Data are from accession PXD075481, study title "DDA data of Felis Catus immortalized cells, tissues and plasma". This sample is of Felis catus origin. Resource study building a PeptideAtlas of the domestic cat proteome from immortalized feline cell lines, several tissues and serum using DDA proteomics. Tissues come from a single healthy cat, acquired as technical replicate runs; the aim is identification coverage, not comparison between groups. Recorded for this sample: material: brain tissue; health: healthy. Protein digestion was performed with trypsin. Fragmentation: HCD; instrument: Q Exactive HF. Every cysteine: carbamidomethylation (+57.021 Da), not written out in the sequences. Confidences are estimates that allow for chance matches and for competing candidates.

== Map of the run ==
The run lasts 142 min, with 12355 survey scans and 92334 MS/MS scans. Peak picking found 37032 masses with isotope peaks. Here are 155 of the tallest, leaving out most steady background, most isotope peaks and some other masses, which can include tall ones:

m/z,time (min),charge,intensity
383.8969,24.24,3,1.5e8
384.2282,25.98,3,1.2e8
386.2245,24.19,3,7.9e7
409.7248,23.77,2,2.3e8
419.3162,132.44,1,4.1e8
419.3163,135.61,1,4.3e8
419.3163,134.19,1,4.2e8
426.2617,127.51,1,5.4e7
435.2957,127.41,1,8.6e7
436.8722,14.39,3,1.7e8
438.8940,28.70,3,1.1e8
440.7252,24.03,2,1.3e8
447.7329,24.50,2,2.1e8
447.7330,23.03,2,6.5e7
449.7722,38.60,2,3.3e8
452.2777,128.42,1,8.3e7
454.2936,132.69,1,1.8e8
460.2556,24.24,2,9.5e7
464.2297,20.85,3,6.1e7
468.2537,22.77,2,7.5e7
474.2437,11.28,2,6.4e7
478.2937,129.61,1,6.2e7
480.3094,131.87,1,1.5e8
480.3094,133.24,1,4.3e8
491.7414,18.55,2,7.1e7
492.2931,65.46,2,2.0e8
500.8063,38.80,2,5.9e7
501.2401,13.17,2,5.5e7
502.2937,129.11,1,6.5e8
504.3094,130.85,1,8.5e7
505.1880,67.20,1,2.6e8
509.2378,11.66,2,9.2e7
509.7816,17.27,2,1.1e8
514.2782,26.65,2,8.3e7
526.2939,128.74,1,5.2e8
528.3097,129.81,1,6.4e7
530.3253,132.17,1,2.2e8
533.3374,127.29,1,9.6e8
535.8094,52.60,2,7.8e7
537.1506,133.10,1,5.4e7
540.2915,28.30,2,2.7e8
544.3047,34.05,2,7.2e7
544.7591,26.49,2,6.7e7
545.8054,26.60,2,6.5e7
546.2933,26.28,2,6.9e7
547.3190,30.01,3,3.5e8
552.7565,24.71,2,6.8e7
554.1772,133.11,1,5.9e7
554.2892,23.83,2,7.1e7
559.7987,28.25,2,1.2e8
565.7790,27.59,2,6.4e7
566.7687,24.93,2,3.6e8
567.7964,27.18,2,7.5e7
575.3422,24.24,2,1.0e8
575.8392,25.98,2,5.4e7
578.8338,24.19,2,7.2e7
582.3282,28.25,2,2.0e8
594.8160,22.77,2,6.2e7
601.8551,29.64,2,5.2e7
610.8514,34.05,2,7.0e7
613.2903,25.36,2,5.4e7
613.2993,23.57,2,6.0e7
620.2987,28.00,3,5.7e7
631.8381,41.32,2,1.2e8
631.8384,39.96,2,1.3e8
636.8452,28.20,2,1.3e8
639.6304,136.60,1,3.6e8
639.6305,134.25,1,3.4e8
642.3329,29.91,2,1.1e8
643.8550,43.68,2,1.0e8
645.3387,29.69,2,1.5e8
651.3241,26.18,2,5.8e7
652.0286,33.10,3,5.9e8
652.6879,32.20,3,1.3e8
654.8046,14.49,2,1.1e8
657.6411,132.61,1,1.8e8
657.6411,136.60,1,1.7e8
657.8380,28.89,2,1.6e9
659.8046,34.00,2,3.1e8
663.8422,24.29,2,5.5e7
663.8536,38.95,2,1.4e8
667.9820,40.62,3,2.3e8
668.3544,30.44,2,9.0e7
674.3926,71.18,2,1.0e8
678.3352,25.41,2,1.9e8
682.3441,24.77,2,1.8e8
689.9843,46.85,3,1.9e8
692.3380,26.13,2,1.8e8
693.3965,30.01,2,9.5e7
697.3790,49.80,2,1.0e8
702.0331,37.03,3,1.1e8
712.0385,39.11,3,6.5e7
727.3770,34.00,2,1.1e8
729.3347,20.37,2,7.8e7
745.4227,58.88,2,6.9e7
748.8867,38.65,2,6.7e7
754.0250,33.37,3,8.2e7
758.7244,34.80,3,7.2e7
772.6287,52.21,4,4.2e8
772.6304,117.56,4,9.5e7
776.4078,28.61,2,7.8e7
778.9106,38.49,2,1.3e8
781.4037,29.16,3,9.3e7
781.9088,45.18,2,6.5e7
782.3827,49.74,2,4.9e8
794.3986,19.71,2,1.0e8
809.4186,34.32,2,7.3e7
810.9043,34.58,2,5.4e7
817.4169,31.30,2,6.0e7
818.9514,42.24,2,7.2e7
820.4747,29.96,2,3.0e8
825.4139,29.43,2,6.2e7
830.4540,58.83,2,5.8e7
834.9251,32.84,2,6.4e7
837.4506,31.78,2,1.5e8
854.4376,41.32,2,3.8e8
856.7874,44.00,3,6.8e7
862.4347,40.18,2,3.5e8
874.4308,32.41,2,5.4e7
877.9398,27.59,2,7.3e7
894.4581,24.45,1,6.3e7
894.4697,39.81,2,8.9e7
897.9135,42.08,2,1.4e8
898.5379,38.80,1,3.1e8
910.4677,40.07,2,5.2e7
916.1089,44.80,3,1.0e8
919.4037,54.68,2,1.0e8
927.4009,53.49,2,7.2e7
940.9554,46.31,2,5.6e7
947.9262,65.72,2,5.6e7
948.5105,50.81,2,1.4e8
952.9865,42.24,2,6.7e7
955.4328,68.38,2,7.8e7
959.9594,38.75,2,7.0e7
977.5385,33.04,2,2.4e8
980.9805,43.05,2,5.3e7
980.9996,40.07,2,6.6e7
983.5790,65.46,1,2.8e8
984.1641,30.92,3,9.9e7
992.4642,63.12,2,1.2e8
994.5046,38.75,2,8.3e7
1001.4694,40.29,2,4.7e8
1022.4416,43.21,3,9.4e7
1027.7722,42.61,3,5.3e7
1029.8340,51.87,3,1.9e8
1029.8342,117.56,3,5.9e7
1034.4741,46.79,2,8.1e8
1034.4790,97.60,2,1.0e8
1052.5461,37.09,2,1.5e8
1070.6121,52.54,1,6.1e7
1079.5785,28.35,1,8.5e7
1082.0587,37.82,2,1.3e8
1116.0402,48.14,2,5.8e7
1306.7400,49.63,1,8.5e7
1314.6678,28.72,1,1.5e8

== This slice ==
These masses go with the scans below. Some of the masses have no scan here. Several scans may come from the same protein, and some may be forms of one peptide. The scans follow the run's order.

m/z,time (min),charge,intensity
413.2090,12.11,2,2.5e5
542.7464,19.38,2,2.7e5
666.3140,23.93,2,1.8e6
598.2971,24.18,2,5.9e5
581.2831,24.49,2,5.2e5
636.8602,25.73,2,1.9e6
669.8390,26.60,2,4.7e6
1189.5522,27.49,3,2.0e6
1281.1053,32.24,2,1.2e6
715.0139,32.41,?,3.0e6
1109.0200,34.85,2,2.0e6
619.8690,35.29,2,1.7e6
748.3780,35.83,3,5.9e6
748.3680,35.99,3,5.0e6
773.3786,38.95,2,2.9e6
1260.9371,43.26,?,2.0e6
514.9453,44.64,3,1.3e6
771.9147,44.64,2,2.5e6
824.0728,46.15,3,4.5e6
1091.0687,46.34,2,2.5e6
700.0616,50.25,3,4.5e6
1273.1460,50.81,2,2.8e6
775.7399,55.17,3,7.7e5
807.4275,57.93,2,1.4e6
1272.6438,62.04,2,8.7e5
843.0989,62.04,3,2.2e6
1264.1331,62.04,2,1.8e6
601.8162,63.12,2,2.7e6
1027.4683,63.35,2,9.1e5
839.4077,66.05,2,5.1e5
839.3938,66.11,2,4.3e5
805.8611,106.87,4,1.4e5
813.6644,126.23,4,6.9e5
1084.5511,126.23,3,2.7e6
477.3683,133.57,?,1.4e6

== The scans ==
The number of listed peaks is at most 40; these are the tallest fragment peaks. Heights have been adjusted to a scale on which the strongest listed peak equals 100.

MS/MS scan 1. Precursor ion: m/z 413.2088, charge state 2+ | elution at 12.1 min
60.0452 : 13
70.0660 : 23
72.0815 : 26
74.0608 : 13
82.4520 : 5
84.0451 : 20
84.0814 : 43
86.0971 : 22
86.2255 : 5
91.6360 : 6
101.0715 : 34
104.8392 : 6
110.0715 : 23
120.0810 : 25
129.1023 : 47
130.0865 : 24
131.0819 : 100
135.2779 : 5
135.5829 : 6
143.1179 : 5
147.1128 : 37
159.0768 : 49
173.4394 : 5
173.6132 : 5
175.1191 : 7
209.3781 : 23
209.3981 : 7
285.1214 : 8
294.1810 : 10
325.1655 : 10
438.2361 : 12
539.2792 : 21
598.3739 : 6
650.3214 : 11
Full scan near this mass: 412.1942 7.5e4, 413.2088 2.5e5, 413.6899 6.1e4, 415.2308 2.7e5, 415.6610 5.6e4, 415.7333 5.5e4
What it could be:
* SAQTGSFK | 90%
Ions assigned:
a1 60.05
imm. T 74.06
imm. Q-NH3 84.05
imm. K-NH3 84.08
imm. Q 101.07
imm. F 120.08
y1-H2O 129.10
y1-NH3 130.09
a2 131.08
y1 147.11
b2 159.08
y2 294.18
y6-H2O^2+ 325.17
y4 438.24
y5 539.28
y6-NH3 650.32

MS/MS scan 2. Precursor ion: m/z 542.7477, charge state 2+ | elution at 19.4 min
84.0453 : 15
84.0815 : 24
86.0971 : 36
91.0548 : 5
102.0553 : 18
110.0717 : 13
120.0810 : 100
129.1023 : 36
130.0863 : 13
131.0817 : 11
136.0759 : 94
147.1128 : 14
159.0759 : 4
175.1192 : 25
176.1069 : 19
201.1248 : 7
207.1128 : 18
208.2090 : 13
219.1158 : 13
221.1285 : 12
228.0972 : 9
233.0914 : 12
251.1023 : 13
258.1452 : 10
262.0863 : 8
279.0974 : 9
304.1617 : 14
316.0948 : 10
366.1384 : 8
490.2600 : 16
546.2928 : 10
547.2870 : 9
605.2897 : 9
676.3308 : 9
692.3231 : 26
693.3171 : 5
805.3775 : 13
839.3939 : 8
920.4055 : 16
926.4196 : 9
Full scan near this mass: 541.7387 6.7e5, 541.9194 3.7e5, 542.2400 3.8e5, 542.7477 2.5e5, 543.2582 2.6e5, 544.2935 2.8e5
What it could be:
* ASSFSDSVER | 99%
Ions assigned:
imm. E-H2O 84.05
imm. E 102.06
imm. F 120.08
a2 131.08
b2 159.08
y1 175.12
b3-H2O 228.10
y2 304.16
y4 490.26
y5 605.29
y6 692.32
y7 839.39
y8 926.42

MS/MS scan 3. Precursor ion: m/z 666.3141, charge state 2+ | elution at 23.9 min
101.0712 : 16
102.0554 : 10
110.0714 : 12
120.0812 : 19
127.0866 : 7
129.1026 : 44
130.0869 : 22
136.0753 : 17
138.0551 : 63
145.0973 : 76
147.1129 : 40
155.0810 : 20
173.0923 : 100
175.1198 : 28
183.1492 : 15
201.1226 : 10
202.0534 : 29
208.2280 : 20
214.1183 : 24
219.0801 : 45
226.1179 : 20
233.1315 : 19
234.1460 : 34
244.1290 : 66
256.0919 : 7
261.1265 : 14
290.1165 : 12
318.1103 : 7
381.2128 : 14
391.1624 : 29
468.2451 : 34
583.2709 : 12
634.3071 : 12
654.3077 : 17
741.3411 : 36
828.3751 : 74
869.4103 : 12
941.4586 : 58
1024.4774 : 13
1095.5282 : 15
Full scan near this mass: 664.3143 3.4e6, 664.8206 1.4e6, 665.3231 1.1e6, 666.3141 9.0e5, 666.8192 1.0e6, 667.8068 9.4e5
What it could be:
* TAAM[+15.9949]LSSADSFSK | 99%
Ions assigned:
imm. F 120.08
y1-H2O 129.10
y1-NH3 130.09
a2 145.10
y1 147.11
b2-H2O 155.08
b2 173.09
internal LS 201.12
internal AM[+15.9949] 219.08
b3-H2O 226.12
internal M[+15.9949]L-CO 233.13
y2 234.15
b3 244.13
internal M[+15.9949]L 261.13
internal AAM[+15.9949] 290.12
y3 381.21
b4 391.16
y4 468.25
y5 583.27
precursor-CH4SO^2+ 634.31
y6 654.31
y7 741.34
y8 828.38
y9 941.46
y11-CH4SO 1095.53

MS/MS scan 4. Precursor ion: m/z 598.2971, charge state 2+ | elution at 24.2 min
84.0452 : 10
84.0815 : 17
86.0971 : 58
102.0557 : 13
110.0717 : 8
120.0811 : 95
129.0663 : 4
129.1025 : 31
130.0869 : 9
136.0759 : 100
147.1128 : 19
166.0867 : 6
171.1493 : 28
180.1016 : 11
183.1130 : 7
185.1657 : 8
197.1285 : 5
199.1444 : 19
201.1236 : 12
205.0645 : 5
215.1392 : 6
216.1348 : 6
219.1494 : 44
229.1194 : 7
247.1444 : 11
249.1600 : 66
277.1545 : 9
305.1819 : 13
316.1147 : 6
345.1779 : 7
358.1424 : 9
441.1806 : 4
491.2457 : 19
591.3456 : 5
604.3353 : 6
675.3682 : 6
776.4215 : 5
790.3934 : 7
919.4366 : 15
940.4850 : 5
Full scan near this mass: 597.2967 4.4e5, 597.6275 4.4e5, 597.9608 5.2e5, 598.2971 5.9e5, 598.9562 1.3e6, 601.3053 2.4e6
What it could be:
* YIEDAIGESAK | 99%
Ions assigned:
imm. E-H2O 84.05
imm. K-NH3 84.08
imm. L/I 86.10
imm. E 102.06
y1-H2O 129.10
y1-NH3 130.09
imm. Y 136.08
y1 147.11
y2-NH3 201.12
a2 249.16
b2 277.15
y3 305.18
internal EDA 316.11
y5 491.25
y6 604.34
y7 675.37
y8 790.39
y9 919.44

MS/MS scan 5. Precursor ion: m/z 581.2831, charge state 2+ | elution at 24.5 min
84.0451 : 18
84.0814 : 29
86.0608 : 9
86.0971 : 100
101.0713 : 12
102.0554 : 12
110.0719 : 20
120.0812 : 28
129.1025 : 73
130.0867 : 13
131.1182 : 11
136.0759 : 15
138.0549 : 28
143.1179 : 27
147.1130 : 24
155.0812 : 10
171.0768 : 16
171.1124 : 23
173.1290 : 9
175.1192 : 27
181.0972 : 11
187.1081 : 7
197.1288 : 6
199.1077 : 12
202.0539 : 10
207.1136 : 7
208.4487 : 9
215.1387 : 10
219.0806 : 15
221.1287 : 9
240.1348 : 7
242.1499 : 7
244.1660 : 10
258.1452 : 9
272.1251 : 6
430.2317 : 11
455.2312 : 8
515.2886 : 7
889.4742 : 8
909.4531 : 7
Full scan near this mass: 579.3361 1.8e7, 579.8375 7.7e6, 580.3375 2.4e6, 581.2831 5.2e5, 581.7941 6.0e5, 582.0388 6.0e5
What it could be:
* AM[+15.9949]LSAELGPEK | 75%
* KETDDIESPK | 5%
The fragments do not clearly separate these candidates.
Ions assigned, taking the likeliest candidate:
imm. E-H2O 84.05
imm. K-NH3 84.08
imm. L/I 86.10
imm. E 102.06
y1-H2O 129.10
y1-NH3 130.09
y1 147.11
b2-CH4SO 155.08
b2 219.08
y2-H2O 258.15
y4 430.23

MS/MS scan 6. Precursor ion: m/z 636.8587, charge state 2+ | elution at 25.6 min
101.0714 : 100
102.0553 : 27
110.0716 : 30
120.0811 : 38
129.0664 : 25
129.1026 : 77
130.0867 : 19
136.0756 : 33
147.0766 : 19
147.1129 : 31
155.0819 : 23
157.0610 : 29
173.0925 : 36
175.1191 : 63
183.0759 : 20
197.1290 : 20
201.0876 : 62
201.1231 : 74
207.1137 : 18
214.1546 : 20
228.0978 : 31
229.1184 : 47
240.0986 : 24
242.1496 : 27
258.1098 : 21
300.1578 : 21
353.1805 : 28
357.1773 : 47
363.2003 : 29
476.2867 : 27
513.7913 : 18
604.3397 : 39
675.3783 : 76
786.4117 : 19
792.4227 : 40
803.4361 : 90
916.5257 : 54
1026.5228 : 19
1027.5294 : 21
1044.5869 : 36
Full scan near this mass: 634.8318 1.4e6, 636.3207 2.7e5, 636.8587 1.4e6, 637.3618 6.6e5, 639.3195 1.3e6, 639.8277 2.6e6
What it could be:
* VEQLQAQLSTR | 99%
Ions assigned:
imm. Q 101.07
imm. E 102.06
y1 175.12
a2 201.12
internal QL-CO 214.15
b2 229.12
internal EQ-H2O 240.10
internal QL 242.15
internal EQ 258.11
b3 357.18
y3 363.20
y4 476.29
y9-H2O^2+ 513.79
y5 604.34
y6 675.38
y7-NH3 786.41
y7 803.44
y8 916.53
y9 1044.59

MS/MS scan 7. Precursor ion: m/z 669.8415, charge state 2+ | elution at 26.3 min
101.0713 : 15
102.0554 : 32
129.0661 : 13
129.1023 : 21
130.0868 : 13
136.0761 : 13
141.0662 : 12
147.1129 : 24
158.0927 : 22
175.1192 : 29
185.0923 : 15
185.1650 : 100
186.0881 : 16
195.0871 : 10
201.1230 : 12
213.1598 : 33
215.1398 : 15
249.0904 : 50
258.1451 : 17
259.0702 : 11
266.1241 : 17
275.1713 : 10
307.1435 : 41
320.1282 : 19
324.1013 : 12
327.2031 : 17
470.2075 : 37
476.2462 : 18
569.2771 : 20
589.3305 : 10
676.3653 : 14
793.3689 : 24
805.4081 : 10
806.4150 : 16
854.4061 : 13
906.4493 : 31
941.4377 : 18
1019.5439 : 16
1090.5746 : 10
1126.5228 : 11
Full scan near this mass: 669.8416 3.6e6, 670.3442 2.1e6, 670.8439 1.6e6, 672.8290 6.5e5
What it could be:
* M[+15.9949]TAILTTDVSDR | 90%
Ions assigned:
y1-NH3 158.09
y1 175.12
b2-CH4SO 185.09
b2 249.09
b3 320.13
y4 476.25
y7 793.37
y8 906.45
y9 1019.54
y10 1090.57
Likely also present: LVNASGEVVYCK [z=2] - y1 147.11, b2 213.16, y2 307.14, b3 327.20, y3 470.21, y4 569.28, y7 854.41, y8 941.44, y10 1126.52

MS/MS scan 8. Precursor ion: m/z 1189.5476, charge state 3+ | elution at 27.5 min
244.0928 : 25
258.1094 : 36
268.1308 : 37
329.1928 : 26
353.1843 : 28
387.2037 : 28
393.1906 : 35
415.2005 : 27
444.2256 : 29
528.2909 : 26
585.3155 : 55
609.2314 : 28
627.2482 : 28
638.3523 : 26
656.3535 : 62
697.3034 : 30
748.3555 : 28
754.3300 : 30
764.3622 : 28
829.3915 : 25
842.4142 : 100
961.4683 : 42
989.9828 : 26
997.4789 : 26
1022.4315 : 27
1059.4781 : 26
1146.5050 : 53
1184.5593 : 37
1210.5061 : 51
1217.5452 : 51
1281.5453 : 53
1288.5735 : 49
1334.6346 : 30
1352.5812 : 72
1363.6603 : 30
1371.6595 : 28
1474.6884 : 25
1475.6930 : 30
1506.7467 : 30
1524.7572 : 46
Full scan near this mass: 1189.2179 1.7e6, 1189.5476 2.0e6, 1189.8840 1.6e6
What it could be:
* SSSTGEQETQAPKPEVSPSVSVAASTEQQEDM[+15.9949]AR isolated at M+2 | 30%
* SSSTGEQETQ[+0.9840]APKPEVSPSVSVAASTEQQEDM[+15.9949]AR isolated at M+1 | 15%
* SSSTGEQ[+0.9840]ETQAPKPEVSPSVSVAASTEQQEDM[+15.9949]AR isolated at M+1 | 10%
Deamidation and a 13C precursor both add about 1 Da.
Ions assigned, taking the likeliest candidate:
b3-H2O 244.09
y3-CH4SO 329.19
y3 393.19
y4-CH4SO 444.23
y8 1022.43
y9-CH4SO 1059.48
y10-CH4SO 1146.51
y10 1210.51
y11-CH4SO 1217.55
y11 1281.55
y12 1352.58
y26-NH3^2+ 1371.66
y14-CH4SO 1474.69
y14-CH4SO iso1 1475.69

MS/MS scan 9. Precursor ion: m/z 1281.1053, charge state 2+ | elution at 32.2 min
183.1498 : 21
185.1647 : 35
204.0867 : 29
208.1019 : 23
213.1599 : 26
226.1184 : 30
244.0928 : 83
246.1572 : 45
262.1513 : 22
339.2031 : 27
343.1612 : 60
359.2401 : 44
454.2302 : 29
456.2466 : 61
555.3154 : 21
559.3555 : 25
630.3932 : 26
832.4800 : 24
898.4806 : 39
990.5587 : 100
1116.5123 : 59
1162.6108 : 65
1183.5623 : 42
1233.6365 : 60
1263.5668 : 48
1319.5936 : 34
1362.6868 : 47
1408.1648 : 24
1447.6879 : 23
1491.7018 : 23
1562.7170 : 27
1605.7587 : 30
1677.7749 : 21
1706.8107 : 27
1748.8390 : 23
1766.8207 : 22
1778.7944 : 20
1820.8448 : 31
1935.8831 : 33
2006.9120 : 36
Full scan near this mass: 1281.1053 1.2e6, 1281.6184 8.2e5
What it could be:
* ESLPLQDTDDKNTEEEELNVSR | 90%
Ions assigned:
y2 262.15
y19^2+ 1116.51
y11 1319.59
y12 1447.69
y13 1562.72
y14 1677.77
y15 1778.79

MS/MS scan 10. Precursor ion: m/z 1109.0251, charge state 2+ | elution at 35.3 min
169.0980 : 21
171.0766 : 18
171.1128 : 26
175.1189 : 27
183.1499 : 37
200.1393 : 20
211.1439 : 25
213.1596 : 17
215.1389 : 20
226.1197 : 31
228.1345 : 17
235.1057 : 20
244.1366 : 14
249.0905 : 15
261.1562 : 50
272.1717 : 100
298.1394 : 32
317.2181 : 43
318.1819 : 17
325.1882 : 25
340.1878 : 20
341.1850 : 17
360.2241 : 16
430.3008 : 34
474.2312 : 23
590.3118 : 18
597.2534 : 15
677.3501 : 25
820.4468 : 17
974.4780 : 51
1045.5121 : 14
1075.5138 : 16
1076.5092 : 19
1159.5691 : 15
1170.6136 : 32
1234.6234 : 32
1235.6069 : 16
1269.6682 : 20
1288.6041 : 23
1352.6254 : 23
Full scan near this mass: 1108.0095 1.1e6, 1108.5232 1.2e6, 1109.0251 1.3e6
What it could be:
* LTGSYNTM[+15.9949]VGNNEGSM[+15.9949]VLGLK | 90%
Ions assigned:
b2 215.14
y3 317.22
b4-H2O 341.19
y4 430.30
y8 820.45
y11-H2O 1159.57
y12-CH4SO 1170.61
y12 1234.62

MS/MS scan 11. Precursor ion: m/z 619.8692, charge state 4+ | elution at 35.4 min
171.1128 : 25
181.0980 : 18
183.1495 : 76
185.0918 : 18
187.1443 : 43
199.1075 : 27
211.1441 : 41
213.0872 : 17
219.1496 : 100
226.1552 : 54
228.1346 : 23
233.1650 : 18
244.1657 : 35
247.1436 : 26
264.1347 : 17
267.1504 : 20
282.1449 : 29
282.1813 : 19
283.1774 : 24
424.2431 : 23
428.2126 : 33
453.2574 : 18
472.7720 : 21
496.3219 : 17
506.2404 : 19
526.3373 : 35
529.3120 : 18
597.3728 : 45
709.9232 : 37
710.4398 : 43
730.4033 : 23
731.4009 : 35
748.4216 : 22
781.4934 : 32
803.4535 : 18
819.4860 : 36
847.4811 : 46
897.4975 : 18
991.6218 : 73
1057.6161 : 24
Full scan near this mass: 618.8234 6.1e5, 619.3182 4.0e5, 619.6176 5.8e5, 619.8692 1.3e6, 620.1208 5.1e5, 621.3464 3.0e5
What it could be:
* APQRPPTVPLPTTQPLALAGPKPK isolated at M+1 | 90%
Ions assigned:
y2-H2O 226.16
y2 244.17
internal PLA 282.18
internal GPK 283.18
b8^2+ 424.24
internal PTTQ 428.21
b4 453.26
b9^2+ 472.77
y10^2+ 496.32
y5 526.34
b10^2+ 529.31
y6 597.37
y14^2+ 709.92
b7-H2O 730.40
b7-H2O iso1 731.40
y8 781.49
a8 819.49
b8 847.48
b10 1057.62

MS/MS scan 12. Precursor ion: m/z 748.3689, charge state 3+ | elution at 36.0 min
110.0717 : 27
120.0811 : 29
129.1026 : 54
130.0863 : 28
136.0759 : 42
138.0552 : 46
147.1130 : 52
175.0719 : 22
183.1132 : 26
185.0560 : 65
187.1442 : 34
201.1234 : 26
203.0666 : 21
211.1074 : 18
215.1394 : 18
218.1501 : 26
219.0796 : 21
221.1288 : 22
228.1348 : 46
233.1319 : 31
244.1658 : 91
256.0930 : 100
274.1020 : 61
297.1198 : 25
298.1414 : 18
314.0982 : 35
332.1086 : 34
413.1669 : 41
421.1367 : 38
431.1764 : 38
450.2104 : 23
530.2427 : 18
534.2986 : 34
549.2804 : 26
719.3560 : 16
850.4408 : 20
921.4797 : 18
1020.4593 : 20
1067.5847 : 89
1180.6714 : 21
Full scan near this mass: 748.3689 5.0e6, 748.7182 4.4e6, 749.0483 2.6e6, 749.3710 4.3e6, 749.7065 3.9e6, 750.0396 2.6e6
What it could be:
* DSAM[+15.9949]IDDTVVIPSHQVSTLAK | 90%
Ions assigned:
imm. H 110.07
y1-H2O 129.10
y1-NH3 130.09
y1 147.11
a2 175.07
b2-H2O 185.06
internal TL-CO 187.14
y2-NH3 201.12
b2 203.07
internal TL 215.14
y2 218.15
internal AM[+15.9949] 219.08
internal QV 228.13
b3-H2O 256.09
b3 274.10
internal DDT-H2O 314.10
internal DDT 332.11
b4 421.14
internal DDTV 431.18
internal PSHQ 450.21
y10^2+ 534.30
internal PSHQV 549.28
y10 1067.58
y11 1180.67

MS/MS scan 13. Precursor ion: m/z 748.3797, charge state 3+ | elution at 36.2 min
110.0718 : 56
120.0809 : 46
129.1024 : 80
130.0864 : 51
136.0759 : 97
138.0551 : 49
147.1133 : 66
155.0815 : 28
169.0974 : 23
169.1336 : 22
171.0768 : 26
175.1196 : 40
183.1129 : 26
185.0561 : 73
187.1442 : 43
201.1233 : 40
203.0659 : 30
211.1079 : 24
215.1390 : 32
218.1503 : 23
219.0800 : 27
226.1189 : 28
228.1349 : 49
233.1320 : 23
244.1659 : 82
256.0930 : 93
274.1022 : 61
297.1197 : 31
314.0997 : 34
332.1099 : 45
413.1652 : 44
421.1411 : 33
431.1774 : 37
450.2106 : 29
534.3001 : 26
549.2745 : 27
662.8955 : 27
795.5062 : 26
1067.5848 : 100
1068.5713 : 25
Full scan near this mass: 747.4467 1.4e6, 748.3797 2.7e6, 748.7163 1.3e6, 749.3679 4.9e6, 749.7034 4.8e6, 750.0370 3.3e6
The same precursor as scan 12 and at about the same time. Shared peaks include scan 12's b2, b3, b4, y1, y2, y10 and y10^2+.
What it could be:
* DSAM[+15.9949]IDDTVVIPSHQVSTLAK | 90%
Ions assigned:
imm. H 110.07
y1-H2O 129.10
y1-NH3 130.09
y1 147.11
b2-H2O 185.06
y2-NH3 201.12
b2 203.07
y2 218.15
b3-H2O 256.09
b3 274.10
internal DDT-H2O 314.10
internal DDT 332.11
b4 421.14
internal DDTV 431.18
internal PSHQ 450.21
y10^2+ 534.30
y10 1067.58

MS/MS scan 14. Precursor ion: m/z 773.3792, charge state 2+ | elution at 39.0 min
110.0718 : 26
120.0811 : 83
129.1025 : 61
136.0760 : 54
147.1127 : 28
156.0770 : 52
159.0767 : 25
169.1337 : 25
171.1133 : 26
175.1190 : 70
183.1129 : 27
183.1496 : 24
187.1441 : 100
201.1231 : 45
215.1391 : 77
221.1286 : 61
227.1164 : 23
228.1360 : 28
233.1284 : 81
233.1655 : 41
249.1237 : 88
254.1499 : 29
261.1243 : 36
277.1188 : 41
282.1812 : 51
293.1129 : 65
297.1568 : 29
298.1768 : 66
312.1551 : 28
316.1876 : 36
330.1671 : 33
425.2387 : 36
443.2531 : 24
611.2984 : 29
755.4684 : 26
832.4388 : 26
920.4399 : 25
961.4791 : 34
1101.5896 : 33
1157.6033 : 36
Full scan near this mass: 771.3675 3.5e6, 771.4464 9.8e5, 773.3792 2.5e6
What it could be:
* IFPYEM[+15.9949]LM[+15.9949]VTNR | 60%
* LGPFCPDAAGARSAR | 5%
The fragments do not clearly separate these candidates.
Ions assigned, taking the likeliest candidate:
imm. F 120.08
imm. Y 136.08
y1 175.12
a2 233.17
y7-CH4SO 832.44
y8-CH4SO 961.48

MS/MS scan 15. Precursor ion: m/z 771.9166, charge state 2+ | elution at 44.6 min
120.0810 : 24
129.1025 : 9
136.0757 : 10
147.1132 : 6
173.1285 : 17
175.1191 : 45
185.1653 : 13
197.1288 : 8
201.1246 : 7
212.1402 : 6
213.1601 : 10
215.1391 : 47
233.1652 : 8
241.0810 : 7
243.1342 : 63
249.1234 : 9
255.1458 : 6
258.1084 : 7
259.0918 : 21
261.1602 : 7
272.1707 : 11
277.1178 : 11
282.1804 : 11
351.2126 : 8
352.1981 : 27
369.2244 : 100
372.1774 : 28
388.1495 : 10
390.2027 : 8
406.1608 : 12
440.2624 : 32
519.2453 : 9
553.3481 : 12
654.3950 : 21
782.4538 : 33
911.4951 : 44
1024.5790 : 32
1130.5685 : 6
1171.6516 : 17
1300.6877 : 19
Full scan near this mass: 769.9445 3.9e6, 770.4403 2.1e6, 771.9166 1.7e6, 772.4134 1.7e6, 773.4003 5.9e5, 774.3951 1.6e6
What it could be:
* IEEFLEQTLAPPR | 99%
Ions assigned:
imm. F 120.08
y1 175.12
a2 215.14
internal FL-CO 233.17
internal EE-H2O 241.08
b2 243.13
internal EF-CO 249.12
y2-NH3 255.15
internal EQ 258.11
internal EE 259.09
internal FL 261.16
y2 272.17
internal EF 277.12
internal LAP 282.18
y3-H2O 351.21
y3-NH3 352.20
y3 369.22
b3 372.18
internal EEF-H2O 388.15
internal EFL 390.20
internal EEF 406.16
y4 440.26
b4 519.25
y5 553.35
y6 654.40
y7 782.45
y8 911.50
y9 1024.58
y10 1171.65
y11 1300.69

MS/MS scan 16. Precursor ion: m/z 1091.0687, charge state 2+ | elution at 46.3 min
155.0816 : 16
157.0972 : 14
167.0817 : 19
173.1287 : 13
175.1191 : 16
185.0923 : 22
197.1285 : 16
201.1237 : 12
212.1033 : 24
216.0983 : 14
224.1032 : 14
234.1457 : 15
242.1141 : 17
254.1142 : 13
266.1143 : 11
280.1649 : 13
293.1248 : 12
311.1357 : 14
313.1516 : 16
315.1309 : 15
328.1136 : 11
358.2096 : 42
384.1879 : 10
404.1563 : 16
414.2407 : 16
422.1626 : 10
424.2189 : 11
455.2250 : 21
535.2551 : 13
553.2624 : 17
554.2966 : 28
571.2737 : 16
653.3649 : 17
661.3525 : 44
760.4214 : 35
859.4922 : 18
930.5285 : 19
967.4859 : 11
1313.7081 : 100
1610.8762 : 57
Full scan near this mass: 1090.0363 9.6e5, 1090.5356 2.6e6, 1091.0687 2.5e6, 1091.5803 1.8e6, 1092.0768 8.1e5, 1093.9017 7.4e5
What it could be:
* GPSSLEPSIPNTAAVVGEQISK | 90%
Ions assigned:
b2 155.08
internal VG 157.10
internal PS-H2O 167.08
internal SL-CO 173.13
internal PS 185.09
internal SL 201.12
internal PN 212.10
internal NT 216.10
b3-H2O 224.10
y2 234.15
b3 242.11
b4-H2O 311.14
internal PNT 313.15
internal GEQ 315.13
internal PNTA 384.19
b5-H2O 424.22
internal PNTAA 455.23
b6-H2O 553.26
internal PNTAAV 554.30
b6 571.27
y6 661.35
y7 760.42
y8 859.49
y9 930.53
y13 1313.71
y16 1610.88

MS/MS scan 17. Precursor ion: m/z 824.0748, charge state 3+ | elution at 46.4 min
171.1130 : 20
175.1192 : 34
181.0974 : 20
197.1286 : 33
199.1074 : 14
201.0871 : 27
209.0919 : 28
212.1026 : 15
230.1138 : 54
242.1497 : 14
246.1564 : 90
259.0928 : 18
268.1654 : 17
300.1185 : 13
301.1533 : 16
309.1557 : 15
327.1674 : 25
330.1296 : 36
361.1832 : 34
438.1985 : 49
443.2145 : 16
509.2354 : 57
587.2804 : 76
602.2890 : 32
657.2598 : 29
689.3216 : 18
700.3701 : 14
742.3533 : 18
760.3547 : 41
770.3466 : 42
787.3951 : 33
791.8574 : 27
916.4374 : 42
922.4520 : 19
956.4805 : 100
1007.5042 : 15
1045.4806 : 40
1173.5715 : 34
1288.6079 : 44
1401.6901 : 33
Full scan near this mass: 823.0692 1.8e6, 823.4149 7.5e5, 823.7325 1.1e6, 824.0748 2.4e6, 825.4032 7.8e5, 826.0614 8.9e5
What it could be:
* EPTQAVAEEILDKEESLPEGER isolated at M+1 | 99%
Ions assigned:
internal AV 171.11
y1 175.12
y3^2+ 181.10
a2 199.11
internal AE 201.09
b2-H2O 209.09
internal TQ-H2O 212.10
internal TQ 230.11
internal AVA 242.15
internal EE 259.09
internal TQA 301.15
internal PTQ-H2O 309.16
internal PTQ 327.17
internal AEE 330.13
y3 361.18
b4-H2O 438.20
internal AEEI 443.21
b5-H2O 509.24
y5 587.28
y6 700.37
y7 787.40
y8 916.44
y16^2+ 922.45
y18^2+ 1007.50
y9 1045.48
y10 1173.57
y11 1288.61
y12 1401.69

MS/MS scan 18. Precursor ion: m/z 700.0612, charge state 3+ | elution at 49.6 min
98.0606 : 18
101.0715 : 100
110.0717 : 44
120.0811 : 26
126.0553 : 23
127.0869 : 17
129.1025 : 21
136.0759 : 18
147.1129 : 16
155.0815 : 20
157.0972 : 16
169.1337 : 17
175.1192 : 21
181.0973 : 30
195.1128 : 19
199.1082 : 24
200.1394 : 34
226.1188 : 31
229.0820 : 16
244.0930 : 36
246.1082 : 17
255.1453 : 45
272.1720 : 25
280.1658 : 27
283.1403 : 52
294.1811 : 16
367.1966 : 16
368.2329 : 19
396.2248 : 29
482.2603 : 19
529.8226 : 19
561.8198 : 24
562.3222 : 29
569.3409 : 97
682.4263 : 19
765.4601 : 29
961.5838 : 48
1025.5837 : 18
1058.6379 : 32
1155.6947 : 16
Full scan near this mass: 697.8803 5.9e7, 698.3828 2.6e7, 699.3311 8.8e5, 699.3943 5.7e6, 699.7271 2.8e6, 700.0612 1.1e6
What it could be:
* GQPLPPLPAGPPDPFKSPASK | 25%
* PKQIKSPSQAYVDLPLWK | 5%
The fragments do not clearly separate these candidates.
Ions assigned, taking the likeliest candidate:
imm. Q 101.07
imm. F 120.08
y1-H2O 129.10
y1 147.11
a3 255.15
b3 283.14
b4 396.22
b11 1025.58

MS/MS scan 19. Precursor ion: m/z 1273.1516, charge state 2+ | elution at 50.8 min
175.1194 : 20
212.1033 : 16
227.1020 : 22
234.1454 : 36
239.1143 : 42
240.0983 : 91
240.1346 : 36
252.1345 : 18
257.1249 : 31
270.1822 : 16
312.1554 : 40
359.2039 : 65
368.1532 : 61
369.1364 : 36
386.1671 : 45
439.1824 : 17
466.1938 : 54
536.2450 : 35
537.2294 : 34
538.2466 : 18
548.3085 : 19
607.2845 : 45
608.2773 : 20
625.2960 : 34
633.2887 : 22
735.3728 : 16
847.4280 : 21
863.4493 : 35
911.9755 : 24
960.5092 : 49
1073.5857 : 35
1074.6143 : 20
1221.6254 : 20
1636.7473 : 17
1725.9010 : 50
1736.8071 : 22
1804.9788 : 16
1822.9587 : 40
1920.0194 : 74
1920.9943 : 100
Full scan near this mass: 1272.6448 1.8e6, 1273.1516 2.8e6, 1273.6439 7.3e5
What it could be:
* QQEPAAPPPPEDVDLLGLEGSAVSK isolated at M+1 | 90%
Ions assigned:
internal EP 227.10
y2 234.15
b2-H2O 239.11
b2-NH3 240.10
internal PAA 240.13
b2 257.12
b3-H2O 368.15
b3-NH3 369.14
b3 386.17
internal PPED 439.18
b4-NH3 466.19
b5-H2O 536.25
b5-NH3 537.23
y6 548.31
b6-H2O 607.28
b6-NH3 608.28
b6 625.30
internal PPPPED 633.29
y17^2+ 863.45
y18^2+ 911.98
y19^2+ 960.51
y17 1725.90
y18 1822.96
y19 1920.02

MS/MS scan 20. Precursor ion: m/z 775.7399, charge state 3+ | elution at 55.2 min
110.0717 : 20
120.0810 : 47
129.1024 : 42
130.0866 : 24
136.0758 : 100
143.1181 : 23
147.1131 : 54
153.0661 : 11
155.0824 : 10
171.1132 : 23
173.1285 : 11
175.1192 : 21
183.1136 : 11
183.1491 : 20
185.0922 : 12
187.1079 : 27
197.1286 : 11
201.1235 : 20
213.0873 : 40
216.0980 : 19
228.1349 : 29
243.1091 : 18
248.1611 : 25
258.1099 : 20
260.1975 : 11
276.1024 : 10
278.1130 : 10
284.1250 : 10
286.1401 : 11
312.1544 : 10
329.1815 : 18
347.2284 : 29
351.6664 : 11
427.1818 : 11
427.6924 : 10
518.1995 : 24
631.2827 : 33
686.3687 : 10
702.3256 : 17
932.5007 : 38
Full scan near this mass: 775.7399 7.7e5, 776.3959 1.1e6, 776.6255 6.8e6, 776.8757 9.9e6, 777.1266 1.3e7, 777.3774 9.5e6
What it could be:
* NQM[+15.9949]QIASTLLNYGAETNIVTK | 90%
Ions assigned:
y1-H2O 129.10
y1-NH3 130.09
imm. Y 136.08
y1 147.11
internal VT-CO 173.13
internal VT-H2O 183.11
internal VT 201.12
internal TN 216.10
internal LN 228.13
b2 243.11
y2 248.16
internal GAE 258.11
internal QM[+15.9949] 276.10
internal NY 278.11
internal TNI 329.18
y3 347.23
b4 518.20
b5 631.28
b6 702.33
y9 932.50

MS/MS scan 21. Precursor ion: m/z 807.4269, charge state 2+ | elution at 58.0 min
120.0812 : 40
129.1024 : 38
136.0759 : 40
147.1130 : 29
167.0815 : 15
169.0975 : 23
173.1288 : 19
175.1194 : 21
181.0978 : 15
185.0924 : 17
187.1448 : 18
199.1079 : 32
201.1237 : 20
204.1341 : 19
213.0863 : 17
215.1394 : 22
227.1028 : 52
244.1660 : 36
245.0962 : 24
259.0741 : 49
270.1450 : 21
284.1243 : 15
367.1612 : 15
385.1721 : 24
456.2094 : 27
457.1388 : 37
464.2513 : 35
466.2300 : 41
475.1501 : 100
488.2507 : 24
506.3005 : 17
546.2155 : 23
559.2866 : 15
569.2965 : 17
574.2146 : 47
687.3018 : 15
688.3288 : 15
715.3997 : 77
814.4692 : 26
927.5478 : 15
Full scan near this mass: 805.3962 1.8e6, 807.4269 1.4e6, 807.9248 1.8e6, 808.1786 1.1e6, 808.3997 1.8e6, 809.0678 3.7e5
What it could be:
* [-17.0265]-QM[+15.9949]TDVLLVPATDALK | 99%
Ions assigned:
y1-H2O 129.10
y1 147.11
b2 259.07
internal PAT 270.15
internal PATD 385.17
internal PATDA 456.21
b4-H2O 457.14
b4 475.15
internal PATDAL 569.30
b5 574.21
b6 687.30
y7 715.40
y8 814.47
y9 927.55

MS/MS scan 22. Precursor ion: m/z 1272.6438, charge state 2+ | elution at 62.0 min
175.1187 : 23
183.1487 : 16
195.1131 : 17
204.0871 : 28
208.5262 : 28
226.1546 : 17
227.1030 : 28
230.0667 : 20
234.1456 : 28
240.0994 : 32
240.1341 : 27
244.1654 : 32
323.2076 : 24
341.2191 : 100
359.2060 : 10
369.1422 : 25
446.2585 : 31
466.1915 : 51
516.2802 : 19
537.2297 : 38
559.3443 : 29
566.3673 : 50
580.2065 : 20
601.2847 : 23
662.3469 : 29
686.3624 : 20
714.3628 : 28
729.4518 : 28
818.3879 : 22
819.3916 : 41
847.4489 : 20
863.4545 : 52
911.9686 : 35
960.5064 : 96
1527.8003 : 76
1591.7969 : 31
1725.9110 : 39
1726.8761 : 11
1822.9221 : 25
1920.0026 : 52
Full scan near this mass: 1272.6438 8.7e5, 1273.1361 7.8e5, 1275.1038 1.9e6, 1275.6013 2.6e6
What it could be:
* QQEPAAPPPPEDVDLLGLEGSAVSK | 60%
Ions assigned:
internal PP 195.11
internal EP 227.10
y2 234.15
b2-NH3 240.10
internal PAA 240.13
b3-NH3 369.14
b4-NH3 466.19
b5-NH3 537.23
b8 819.39
y9 847.45
y17^2+ 863.45
y18^2+ 911.97
y19^2+ 960.51
y17 1725.91
y18 1822.92
y19 1920.00

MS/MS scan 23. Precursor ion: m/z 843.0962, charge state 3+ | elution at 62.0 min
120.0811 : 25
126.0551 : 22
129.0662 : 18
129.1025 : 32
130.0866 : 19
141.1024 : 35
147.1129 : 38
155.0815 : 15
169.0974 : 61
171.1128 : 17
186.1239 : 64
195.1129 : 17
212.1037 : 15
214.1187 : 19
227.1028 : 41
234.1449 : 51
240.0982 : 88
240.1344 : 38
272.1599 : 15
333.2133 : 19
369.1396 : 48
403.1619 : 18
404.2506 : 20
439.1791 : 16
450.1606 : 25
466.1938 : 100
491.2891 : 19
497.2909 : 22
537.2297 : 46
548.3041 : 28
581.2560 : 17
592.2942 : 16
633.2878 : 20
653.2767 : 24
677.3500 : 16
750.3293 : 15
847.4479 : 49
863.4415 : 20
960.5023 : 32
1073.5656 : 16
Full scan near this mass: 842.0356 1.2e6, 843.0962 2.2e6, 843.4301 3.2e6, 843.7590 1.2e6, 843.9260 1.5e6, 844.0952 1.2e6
What it could be:
* [-17.0265]-QQEPAAPPPPEDVDLLGLEGSAVSK | 99%
Ions assigned:
y1-H2O 129.10
y1-NH3 130.09
internal PA-CO 141.10
y1 147.11
internal PA 169.10
internal LG 171.11
internal PP 195.11
a2 212.10
internal EP 227.10
y2 234.14
b2 240.10
internal PAA 240.13
y3 333.21
b3 369.14
y4 404.25
internal PPED 439.18
b4 466.19
b5 537.23
y6 548.30
internal PPPPED 633.29
internal PPEDVD 653.28
y7 677.35
y9 847.45
y17^2+ 863.44
y19^2+ 960.50

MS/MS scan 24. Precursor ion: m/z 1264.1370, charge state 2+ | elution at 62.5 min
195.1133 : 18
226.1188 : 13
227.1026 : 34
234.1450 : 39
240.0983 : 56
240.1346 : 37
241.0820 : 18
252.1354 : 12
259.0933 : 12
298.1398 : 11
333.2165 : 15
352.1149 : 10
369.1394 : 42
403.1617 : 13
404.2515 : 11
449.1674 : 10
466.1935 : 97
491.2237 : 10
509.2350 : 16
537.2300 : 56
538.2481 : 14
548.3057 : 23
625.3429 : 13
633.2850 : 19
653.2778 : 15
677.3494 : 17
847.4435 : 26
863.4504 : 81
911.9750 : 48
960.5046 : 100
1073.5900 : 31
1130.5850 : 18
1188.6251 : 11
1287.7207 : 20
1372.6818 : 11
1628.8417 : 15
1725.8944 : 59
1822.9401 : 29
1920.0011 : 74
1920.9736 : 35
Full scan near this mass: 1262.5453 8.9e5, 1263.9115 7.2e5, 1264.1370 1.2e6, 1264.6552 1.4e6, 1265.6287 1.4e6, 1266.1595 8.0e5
The same neutral mass as scan 23, in a different charge state and at about the same time. The peaks in common include that scan's b5, y2, y3, y4, y6, y7, y17^2+ and y19^2+.
What it could be:
* [-17.0265]-QQEPAAPPPPEDVDLLGLEGSAVSK | 99%
Ions assigned:
internal PP 195.11
internal EP 227.10
y2 234.15
b2 240.10
internal PAA 240.13
internal EPA 298.14
y3 333.22
b3-NH3 352.11
b3 369.14
y4 404.25
b4-NH3 449.17
b4 466.19
a5 509.24
b5 537.23
internal PPEDV 538.25
y6 548.31
internal PPPPED 633.29
internal PPEDVD 653.28
y7 677.35
y17^2+ 863.45
y18^2+ 911.98
y19^2+ 960.50
y13 1287.72
y16 1628.84
y17 1725.89
y18 1822.94
y19 1920.00

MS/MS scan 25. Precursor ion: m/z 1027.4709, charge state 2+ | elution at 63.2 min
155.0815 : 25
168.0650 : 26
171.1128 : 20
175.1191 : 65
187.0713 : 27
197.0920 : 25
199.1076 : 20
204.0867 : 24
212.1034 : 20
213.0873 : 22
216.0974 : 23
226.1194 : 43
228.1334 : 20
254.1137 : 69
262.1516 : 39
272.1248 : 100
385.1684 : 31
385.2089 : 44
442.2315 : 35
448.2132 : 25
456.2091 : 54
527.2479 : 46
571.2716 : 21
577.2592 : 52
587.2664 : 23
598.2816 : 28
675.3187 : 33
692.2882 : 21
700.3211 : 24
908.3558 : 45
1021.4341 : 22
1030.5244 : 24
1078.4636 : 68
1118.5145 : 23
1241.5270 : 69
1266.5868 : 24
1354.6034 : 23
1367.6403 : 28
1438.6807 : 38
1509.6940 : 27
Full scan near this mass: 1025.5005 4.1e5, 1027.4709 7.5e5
What it could be:
* [+42.0106]-ATGLGEEIYGLSEDEGESR | 99%
Ions assigned:
internal GL 171.11
y1 175.12
internal GE 187.07
b2-H2O 197.09
internal GLG 228.13
b3-H2O 254.11
y2 262.15
b3 272.12
b4 385.21
b5 442.23
y4 448.21
b6 571.27
y5 577.26
y6 692.29
b7 700.32
y8 908.36
y9 1021.43
y10 1078.46
y11 1241.53
y12 1354.60

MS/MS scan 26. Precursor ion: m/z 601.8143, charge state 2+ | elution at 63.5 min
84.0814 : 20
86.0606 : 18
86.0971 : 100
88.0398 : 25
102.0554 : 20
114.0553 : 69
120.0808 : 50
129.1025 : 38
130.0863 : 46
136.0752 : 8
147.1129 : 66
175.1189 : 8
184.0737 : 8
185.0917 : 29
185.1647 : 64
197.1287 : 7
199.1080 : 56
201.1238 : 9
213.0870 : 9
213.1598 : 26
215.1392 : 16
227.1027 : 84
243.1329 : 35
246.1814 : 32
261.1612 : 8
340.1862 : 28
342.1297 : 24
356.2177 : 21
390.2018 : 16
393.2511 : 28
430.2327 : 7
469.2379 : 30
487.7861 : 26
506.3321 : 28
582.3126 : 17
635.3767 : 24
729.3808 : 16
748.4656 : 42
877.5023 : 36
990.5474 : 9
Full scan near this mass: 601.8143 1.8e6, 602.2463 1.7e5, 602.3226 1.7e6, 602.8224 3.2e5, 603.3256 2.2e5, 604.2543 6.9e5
What it could be:
* [+42.0106]-ADPEIELFVK | 99%
Ions assigned:
imm. K-NH3 84.08
a1 86.06
imm. L/I 86.10
imm. D 88.04
imm. E 102.06
b1 114.06
imm. F 120.08
y1-H2O 129.10
y1-NH3 130.09
y1 147.11
internal DP-CO 185.09
internal PE-CO 199.11
internal DP 213.09
internal EI-CO 215.14
internal PE 227.10
internal EI 243.13
y2 246.18
internal LF 261.16
internal PEI 340.19
internal DPE 342.13
internal IEL 356.22
internal ELF 390.20
y3 393.25
y8^2+ 487.79
y4 506.33
internal PEIEL 582.31
y5 635.38
internal PEIELF 729.38
y6 748.47
y7 877.50

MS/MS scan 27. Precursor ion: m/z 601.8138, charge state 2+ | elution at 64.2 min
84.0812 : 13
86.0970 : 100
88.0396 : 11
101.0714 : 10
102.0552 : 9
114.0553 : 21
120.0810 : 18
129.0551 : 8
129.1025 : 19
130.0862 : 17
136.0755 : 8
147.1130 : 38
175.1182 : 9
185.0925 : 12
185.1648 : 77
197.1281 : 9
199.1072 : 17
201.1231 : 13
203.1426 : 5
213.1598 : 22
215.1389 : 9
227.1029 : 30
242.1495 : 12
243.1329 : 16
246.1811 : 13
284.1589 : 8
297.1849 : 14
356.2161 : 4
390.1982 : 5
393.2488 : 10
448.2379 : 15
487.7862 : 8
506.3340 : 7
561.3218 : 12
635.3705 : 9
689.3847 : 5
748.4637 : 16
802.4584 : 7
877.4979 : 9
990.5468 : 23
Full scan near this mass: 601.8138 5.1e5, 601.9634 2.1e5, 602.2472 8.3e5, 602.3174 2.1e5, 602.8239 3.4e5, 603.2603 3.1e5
Same precursor as scan 26. Recurring here: that scan's y1, y2, y3, y4, y5, y6, y7 and y8^2+.
What it could be:
* [+42.0106]-ADPEIELFVK | 99%
Ions assigned:
imm. K-NH3 84.08
imm. L/I 86.10
imm. D 88.04
imm. E 102.06
b1 114.06
imm. F 120.08
y1-H2O 129.10
y1-NH3 130.09
y1 147.11
y2 246.18
internal IEL 356.22
y3 393.25
y8^2+ 487.79
y4 506.33
y5 635.37
y6 748.46
y7 877.50
Likely also present: VITSLQLTAEK [z=2] - b2 213.16, y4 448.24, y5 561.32, y6 689.38, y9 990.55

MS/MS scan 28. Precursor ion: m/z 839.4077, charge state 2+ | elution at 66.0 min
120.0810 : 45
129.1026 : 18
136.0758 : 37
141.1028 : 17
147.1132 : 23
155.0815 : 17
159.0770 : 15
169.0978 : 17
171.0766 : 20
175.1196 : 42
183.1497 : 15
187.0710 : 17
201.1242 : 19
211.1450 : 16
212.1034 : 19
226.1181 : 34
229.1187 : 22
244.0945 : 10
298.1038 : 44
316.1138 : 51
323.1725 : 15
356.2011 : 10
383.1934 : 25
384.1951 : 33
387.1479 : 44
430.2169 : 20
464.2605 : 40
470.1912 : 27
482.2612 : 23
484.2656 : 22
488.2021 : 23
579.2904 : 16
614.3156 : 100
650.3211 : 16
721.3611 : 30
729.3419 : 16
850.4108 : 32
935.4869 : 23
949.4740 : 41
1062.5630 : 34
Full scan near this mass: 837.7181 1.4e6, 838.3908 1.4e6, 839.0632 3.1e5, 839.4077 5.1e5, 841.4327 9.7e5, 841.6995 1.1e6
What it could be:
* [+42.0106]-GSEATQLVEAADFAAR | 99%
Ions assigned:
imm. F 120.08
a2 159.08
y1 175.12
b2 187.07
internal VE-CO 201.12
internal VE 229.12
b3-H2O 298.10
b3 316.11
b4 387.15
y4 464.26
b5-H2O 470.19
b5 488.20
y5 579.29
y6 650.32
y7 721.36
b7 729.34
y8 850.41
y9 949.47
y10 1062.56

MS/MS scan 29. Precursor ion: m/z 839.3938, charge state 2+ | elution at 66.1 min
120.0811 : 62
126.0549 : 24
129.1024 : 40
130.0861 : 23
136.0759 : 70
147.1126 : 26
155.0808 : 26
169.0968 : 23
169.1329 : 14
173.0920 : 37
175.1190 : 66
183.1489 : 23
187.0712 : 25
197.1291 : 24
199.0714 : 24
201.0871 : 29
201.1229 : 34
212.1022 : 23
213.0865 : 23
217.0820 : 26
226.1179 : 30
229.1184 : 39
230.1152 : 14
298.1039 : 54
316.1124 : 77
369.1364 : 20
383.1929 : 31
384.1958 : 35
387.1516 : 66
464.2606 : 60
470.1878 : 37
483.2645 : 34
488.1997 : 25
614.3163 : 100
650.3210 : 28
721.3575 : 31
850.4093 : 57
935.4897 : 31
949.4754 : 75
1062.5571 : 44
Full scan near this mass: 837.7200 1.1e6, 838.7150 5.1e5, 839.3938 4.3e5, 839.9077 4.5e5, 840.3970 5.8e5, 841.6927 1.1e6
Same precursor as scan 28 and at about the same time. Shared peaks include that scan's b5, y1, y4, y6, y7, y8, y9 and y10.
What it could be:
* [+42.0106]-GSEATQLVEAADFAAR | 90%
Ions assigned:
imm. F 120.08
internal AT-H2O 155.08
internal AT 173.09
y1 175.12
b2 187.07
internal SE-H2O 199.07
internal EA 201.09
internal VE-CO 201.12
internal TQ-H2O 212.10
internal SE 217.08
internal VE 229.12
internal TQ 230.12
b3-H2O 298.10
b3 316.11
b4-H2O 369.14
b4 387.15
y4 464.26
b5-H2O 470.19
b5 488.20
y6 650.32
y7 721.36
y8 850.41
y9 949.48
y10 1062.56

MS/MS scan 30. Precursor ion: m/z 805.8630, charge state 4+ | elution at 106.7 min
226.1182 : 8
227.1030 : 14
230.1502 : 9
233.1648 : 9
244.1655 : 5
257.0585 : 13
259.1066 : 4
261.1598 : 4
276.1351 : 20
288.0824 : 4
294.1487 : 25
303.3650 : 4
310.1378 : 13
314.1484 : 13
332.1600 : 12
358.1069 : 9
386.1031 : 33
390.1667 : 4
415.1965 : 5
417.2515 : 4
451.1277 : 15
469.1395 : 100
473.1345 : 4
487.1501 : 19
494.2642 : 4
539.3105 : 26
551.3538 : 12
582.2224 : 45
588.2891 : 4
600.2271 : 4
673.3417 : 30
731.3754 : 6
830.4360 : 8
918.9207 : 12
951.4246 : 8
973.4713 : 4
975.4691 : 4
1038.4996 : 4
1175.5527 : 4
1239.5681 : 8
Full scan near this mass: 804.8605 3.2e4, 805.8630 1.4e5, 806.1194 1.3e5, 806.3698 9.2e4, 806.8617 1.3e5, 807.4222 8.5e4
What it could be:
* CPETLFQPSFIGM[+15.9949]ESAGIHETTYNSIM[+15.9949]K | 60%
Ions assigned:
y2-CH4SO 230.15
y2-H2O 276.14
y2 294.15
y4 494.26
y8 973.47
y10 1239.57

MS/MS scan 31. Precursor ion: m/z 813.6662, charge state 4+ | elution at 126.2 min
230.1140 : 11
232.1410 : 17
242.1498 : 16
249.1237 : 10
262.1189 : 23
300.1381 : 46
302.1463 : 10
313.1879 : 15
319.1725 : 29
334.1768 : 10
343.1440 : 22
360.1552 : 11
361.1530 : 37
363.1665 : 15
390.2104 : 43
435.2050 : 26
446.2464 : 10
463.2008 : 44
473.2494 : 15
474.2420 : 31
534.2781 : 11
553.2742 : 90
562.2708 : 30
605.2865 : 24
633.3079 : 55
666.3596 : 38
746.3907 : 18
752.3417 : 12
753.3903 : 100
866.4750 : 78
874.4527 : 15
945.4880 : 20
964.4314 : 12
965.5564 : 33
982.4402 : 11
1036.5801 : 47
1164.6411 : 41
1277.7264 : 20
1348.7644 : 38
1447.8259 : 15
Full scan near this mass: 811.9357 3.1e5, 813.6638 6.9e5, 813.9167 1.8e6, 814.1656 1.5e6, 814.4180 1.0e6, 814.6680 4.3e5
What it could be:
* MTQIMFETFNVPAMYVAIQAVLSLYASGR | 99%
Ions assigned:
internal TQ 230.11
y2 232.14
internal QI 242.15
internal TF 249.12
internal FN 262.12
internal PAM 300.14
y3-NH3 302.15
internal AIQ 313.19
y3 319.17
internal YVA 334.18
b3-H2O 343.14
b3 361.15
internal TFN 363.17
y4 390.21
a4 446.25
internal PAMY 463.20
b4 474.24
y5 553.27
internal PAMYV 562.27
b5 605.29
internal PAMYVA 633.31
y6 666.36
b6 752.34
y7 753.39
y8 866.48
b8-H2O 964.43
b8 982.44
y10 1036.58
y11 1164.64
y12 1277.73
y13 1348.76
y14 1447.83

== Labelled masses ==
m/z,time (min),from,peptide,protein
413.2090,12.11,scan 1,SAQTGSFK,ATP5MG
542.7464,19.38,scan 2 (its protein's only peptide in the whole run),ASSFSDSVER,OSBPL1A (rests on one peptide)
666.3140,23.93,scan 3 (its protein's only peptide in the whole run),TAAM[+15.9949]LSSADSFSK,STXBP5 (rests on one peptide)
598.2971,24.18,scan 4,YIEDAIGESAK,SLC17A7
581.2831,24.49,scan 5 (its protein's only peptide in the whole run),AM[+15.9949]LSAELGPEK (uncertain),"RIN1, if the peptide is right (rests on one peptide)"
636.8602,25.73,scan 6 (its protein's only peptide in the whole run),VEQLQAQLSTR,CALCOCO2 (rests on one peptide)
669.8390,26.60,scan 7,M[+15.9949]TAILTTDVSDR,ANK2
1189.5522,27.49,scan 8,SSSTGEQETQAPKPEVSPSVSVAASTEQQEDM[+15.9949]AR isolated at M+2 (only a guess),"CDC42BPB, if the peptide is right"
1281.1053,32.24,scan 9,ESLPLQDTDDKNTEEEELNVSR,ANK2
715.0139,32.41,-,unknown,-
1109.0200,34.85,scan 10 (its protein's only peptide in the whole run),LTGSYNTM[+15.9949]VGNNEGSM[+15.9949]VLGLK,SAMM50 (rests on one peptide)
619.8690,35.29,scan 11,APQRPPTVPLPTTQPLALAGPKPK isolated at M+1,CDC42BPB
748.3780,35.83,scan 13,DSAM[+15.9949]IDDTVVIPSHQVSTLAK,ANK2
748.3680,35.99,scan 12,DSAM[+15.9949]IDDTVVIPSHQVSTLAK,ANK2
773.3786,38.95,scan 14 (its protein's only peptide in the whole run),IFPYEM[+15.9949]LM[+15.9949]VTNR (uncertain),"ABLIM1, if the peptide is right (rests on one peptide)"
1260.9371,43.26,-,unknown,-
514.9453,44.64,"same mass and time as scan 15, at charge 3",IEEFLEQTLAPPR,CLIC2
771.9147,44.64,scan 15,IEEFLEQTLAPPR,CLIC2
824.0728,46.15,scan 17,EPTQAVAEEILDKEESLPEGER isolated at M+1,EPB41L2
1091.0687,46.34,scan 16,GPSSLEPSIPNTAAVVGEQISK,ANK2
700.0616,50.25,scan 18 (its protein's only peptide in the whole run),GQPLPPLPAGPPDPFKSPASK (only a guess),"ZNF746, if the peptide is right (rests on one peptide)"
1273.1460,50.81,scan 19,QQEPAAPPPPEDVDLLGLEGSAVSK isolated at M+1,DNAJC6
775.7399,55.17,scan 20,NQM[+15.9949]QIASTLLNYGAETNIVTK,ANK2
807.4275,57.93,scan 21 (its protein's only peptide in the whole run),[-17.0265]-QM[+15.9949]TDVLLVPATDALK,NUP93 (rests on one peptide)
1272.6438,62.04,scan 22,QQEPAAPPPPEDVDLLGLEGSAVSK (uncertain),"DNAJC6, if the peptide is right"
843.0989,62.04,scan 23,[-17.0265]-QQEPAAPPPPEDVDLLGLEGSAVSK,DNAJC6
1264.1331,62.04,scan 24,[-17.0265]-QQEPAAPPPPEDVDLLGLEGSAVSK,DNAJC6
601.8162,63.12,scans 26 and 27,[+42.0106]-ADPEIELFVK,CLIC2
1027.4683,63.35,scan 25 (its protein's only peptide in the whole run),[+42.0106]-ATGLGEEIYGLSEDEGESR,NEDD4L (rests on one peptide)
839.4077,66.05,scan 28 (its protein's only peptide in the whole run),[+42.0106]-GSEATQLVEAADFAAR,HDDC3 (rests on one peptide)
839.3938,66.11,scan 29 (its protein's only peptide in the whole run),[+42.0106]-GSEATQLVEAADFAAR,HDDC3 (rests on one peptide)
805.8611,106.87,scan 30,CPETLFQPSFIGM[+15.9949]ESAGIHETTYNSIM[+15.9949]K (uncertain),"a variant or close relative of ACTB, if the peptide is right"
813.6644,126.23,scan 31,MTQIMFETFNVPAMYVAIQAVLSLYASGR,a variant or close relative of ACTB
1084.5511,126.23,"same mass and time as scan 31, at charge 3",MTQIMFETFNVPAMYVAIQAVLSLYASGR,a variant or close relative of ACTB
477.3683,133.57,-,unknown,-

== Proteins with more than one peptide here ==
- Scans 7, 9, 12, 13, 16 and 20: 5 peptides of Ankyrin 2 (ANK2, A0ABI7Y0V4). These scans cover residues 655-675, 932-952, 1543-1554, 2836-2857 and 3035-3056 of its 4159 residues.
- Scans 15, 26 and 27: 2 peptides of CLIC N-terminal domain-containing protein (CLIC2, A0ABI7VSX9). These scans cover residues 2-11 and 78-90 of its 283 residues.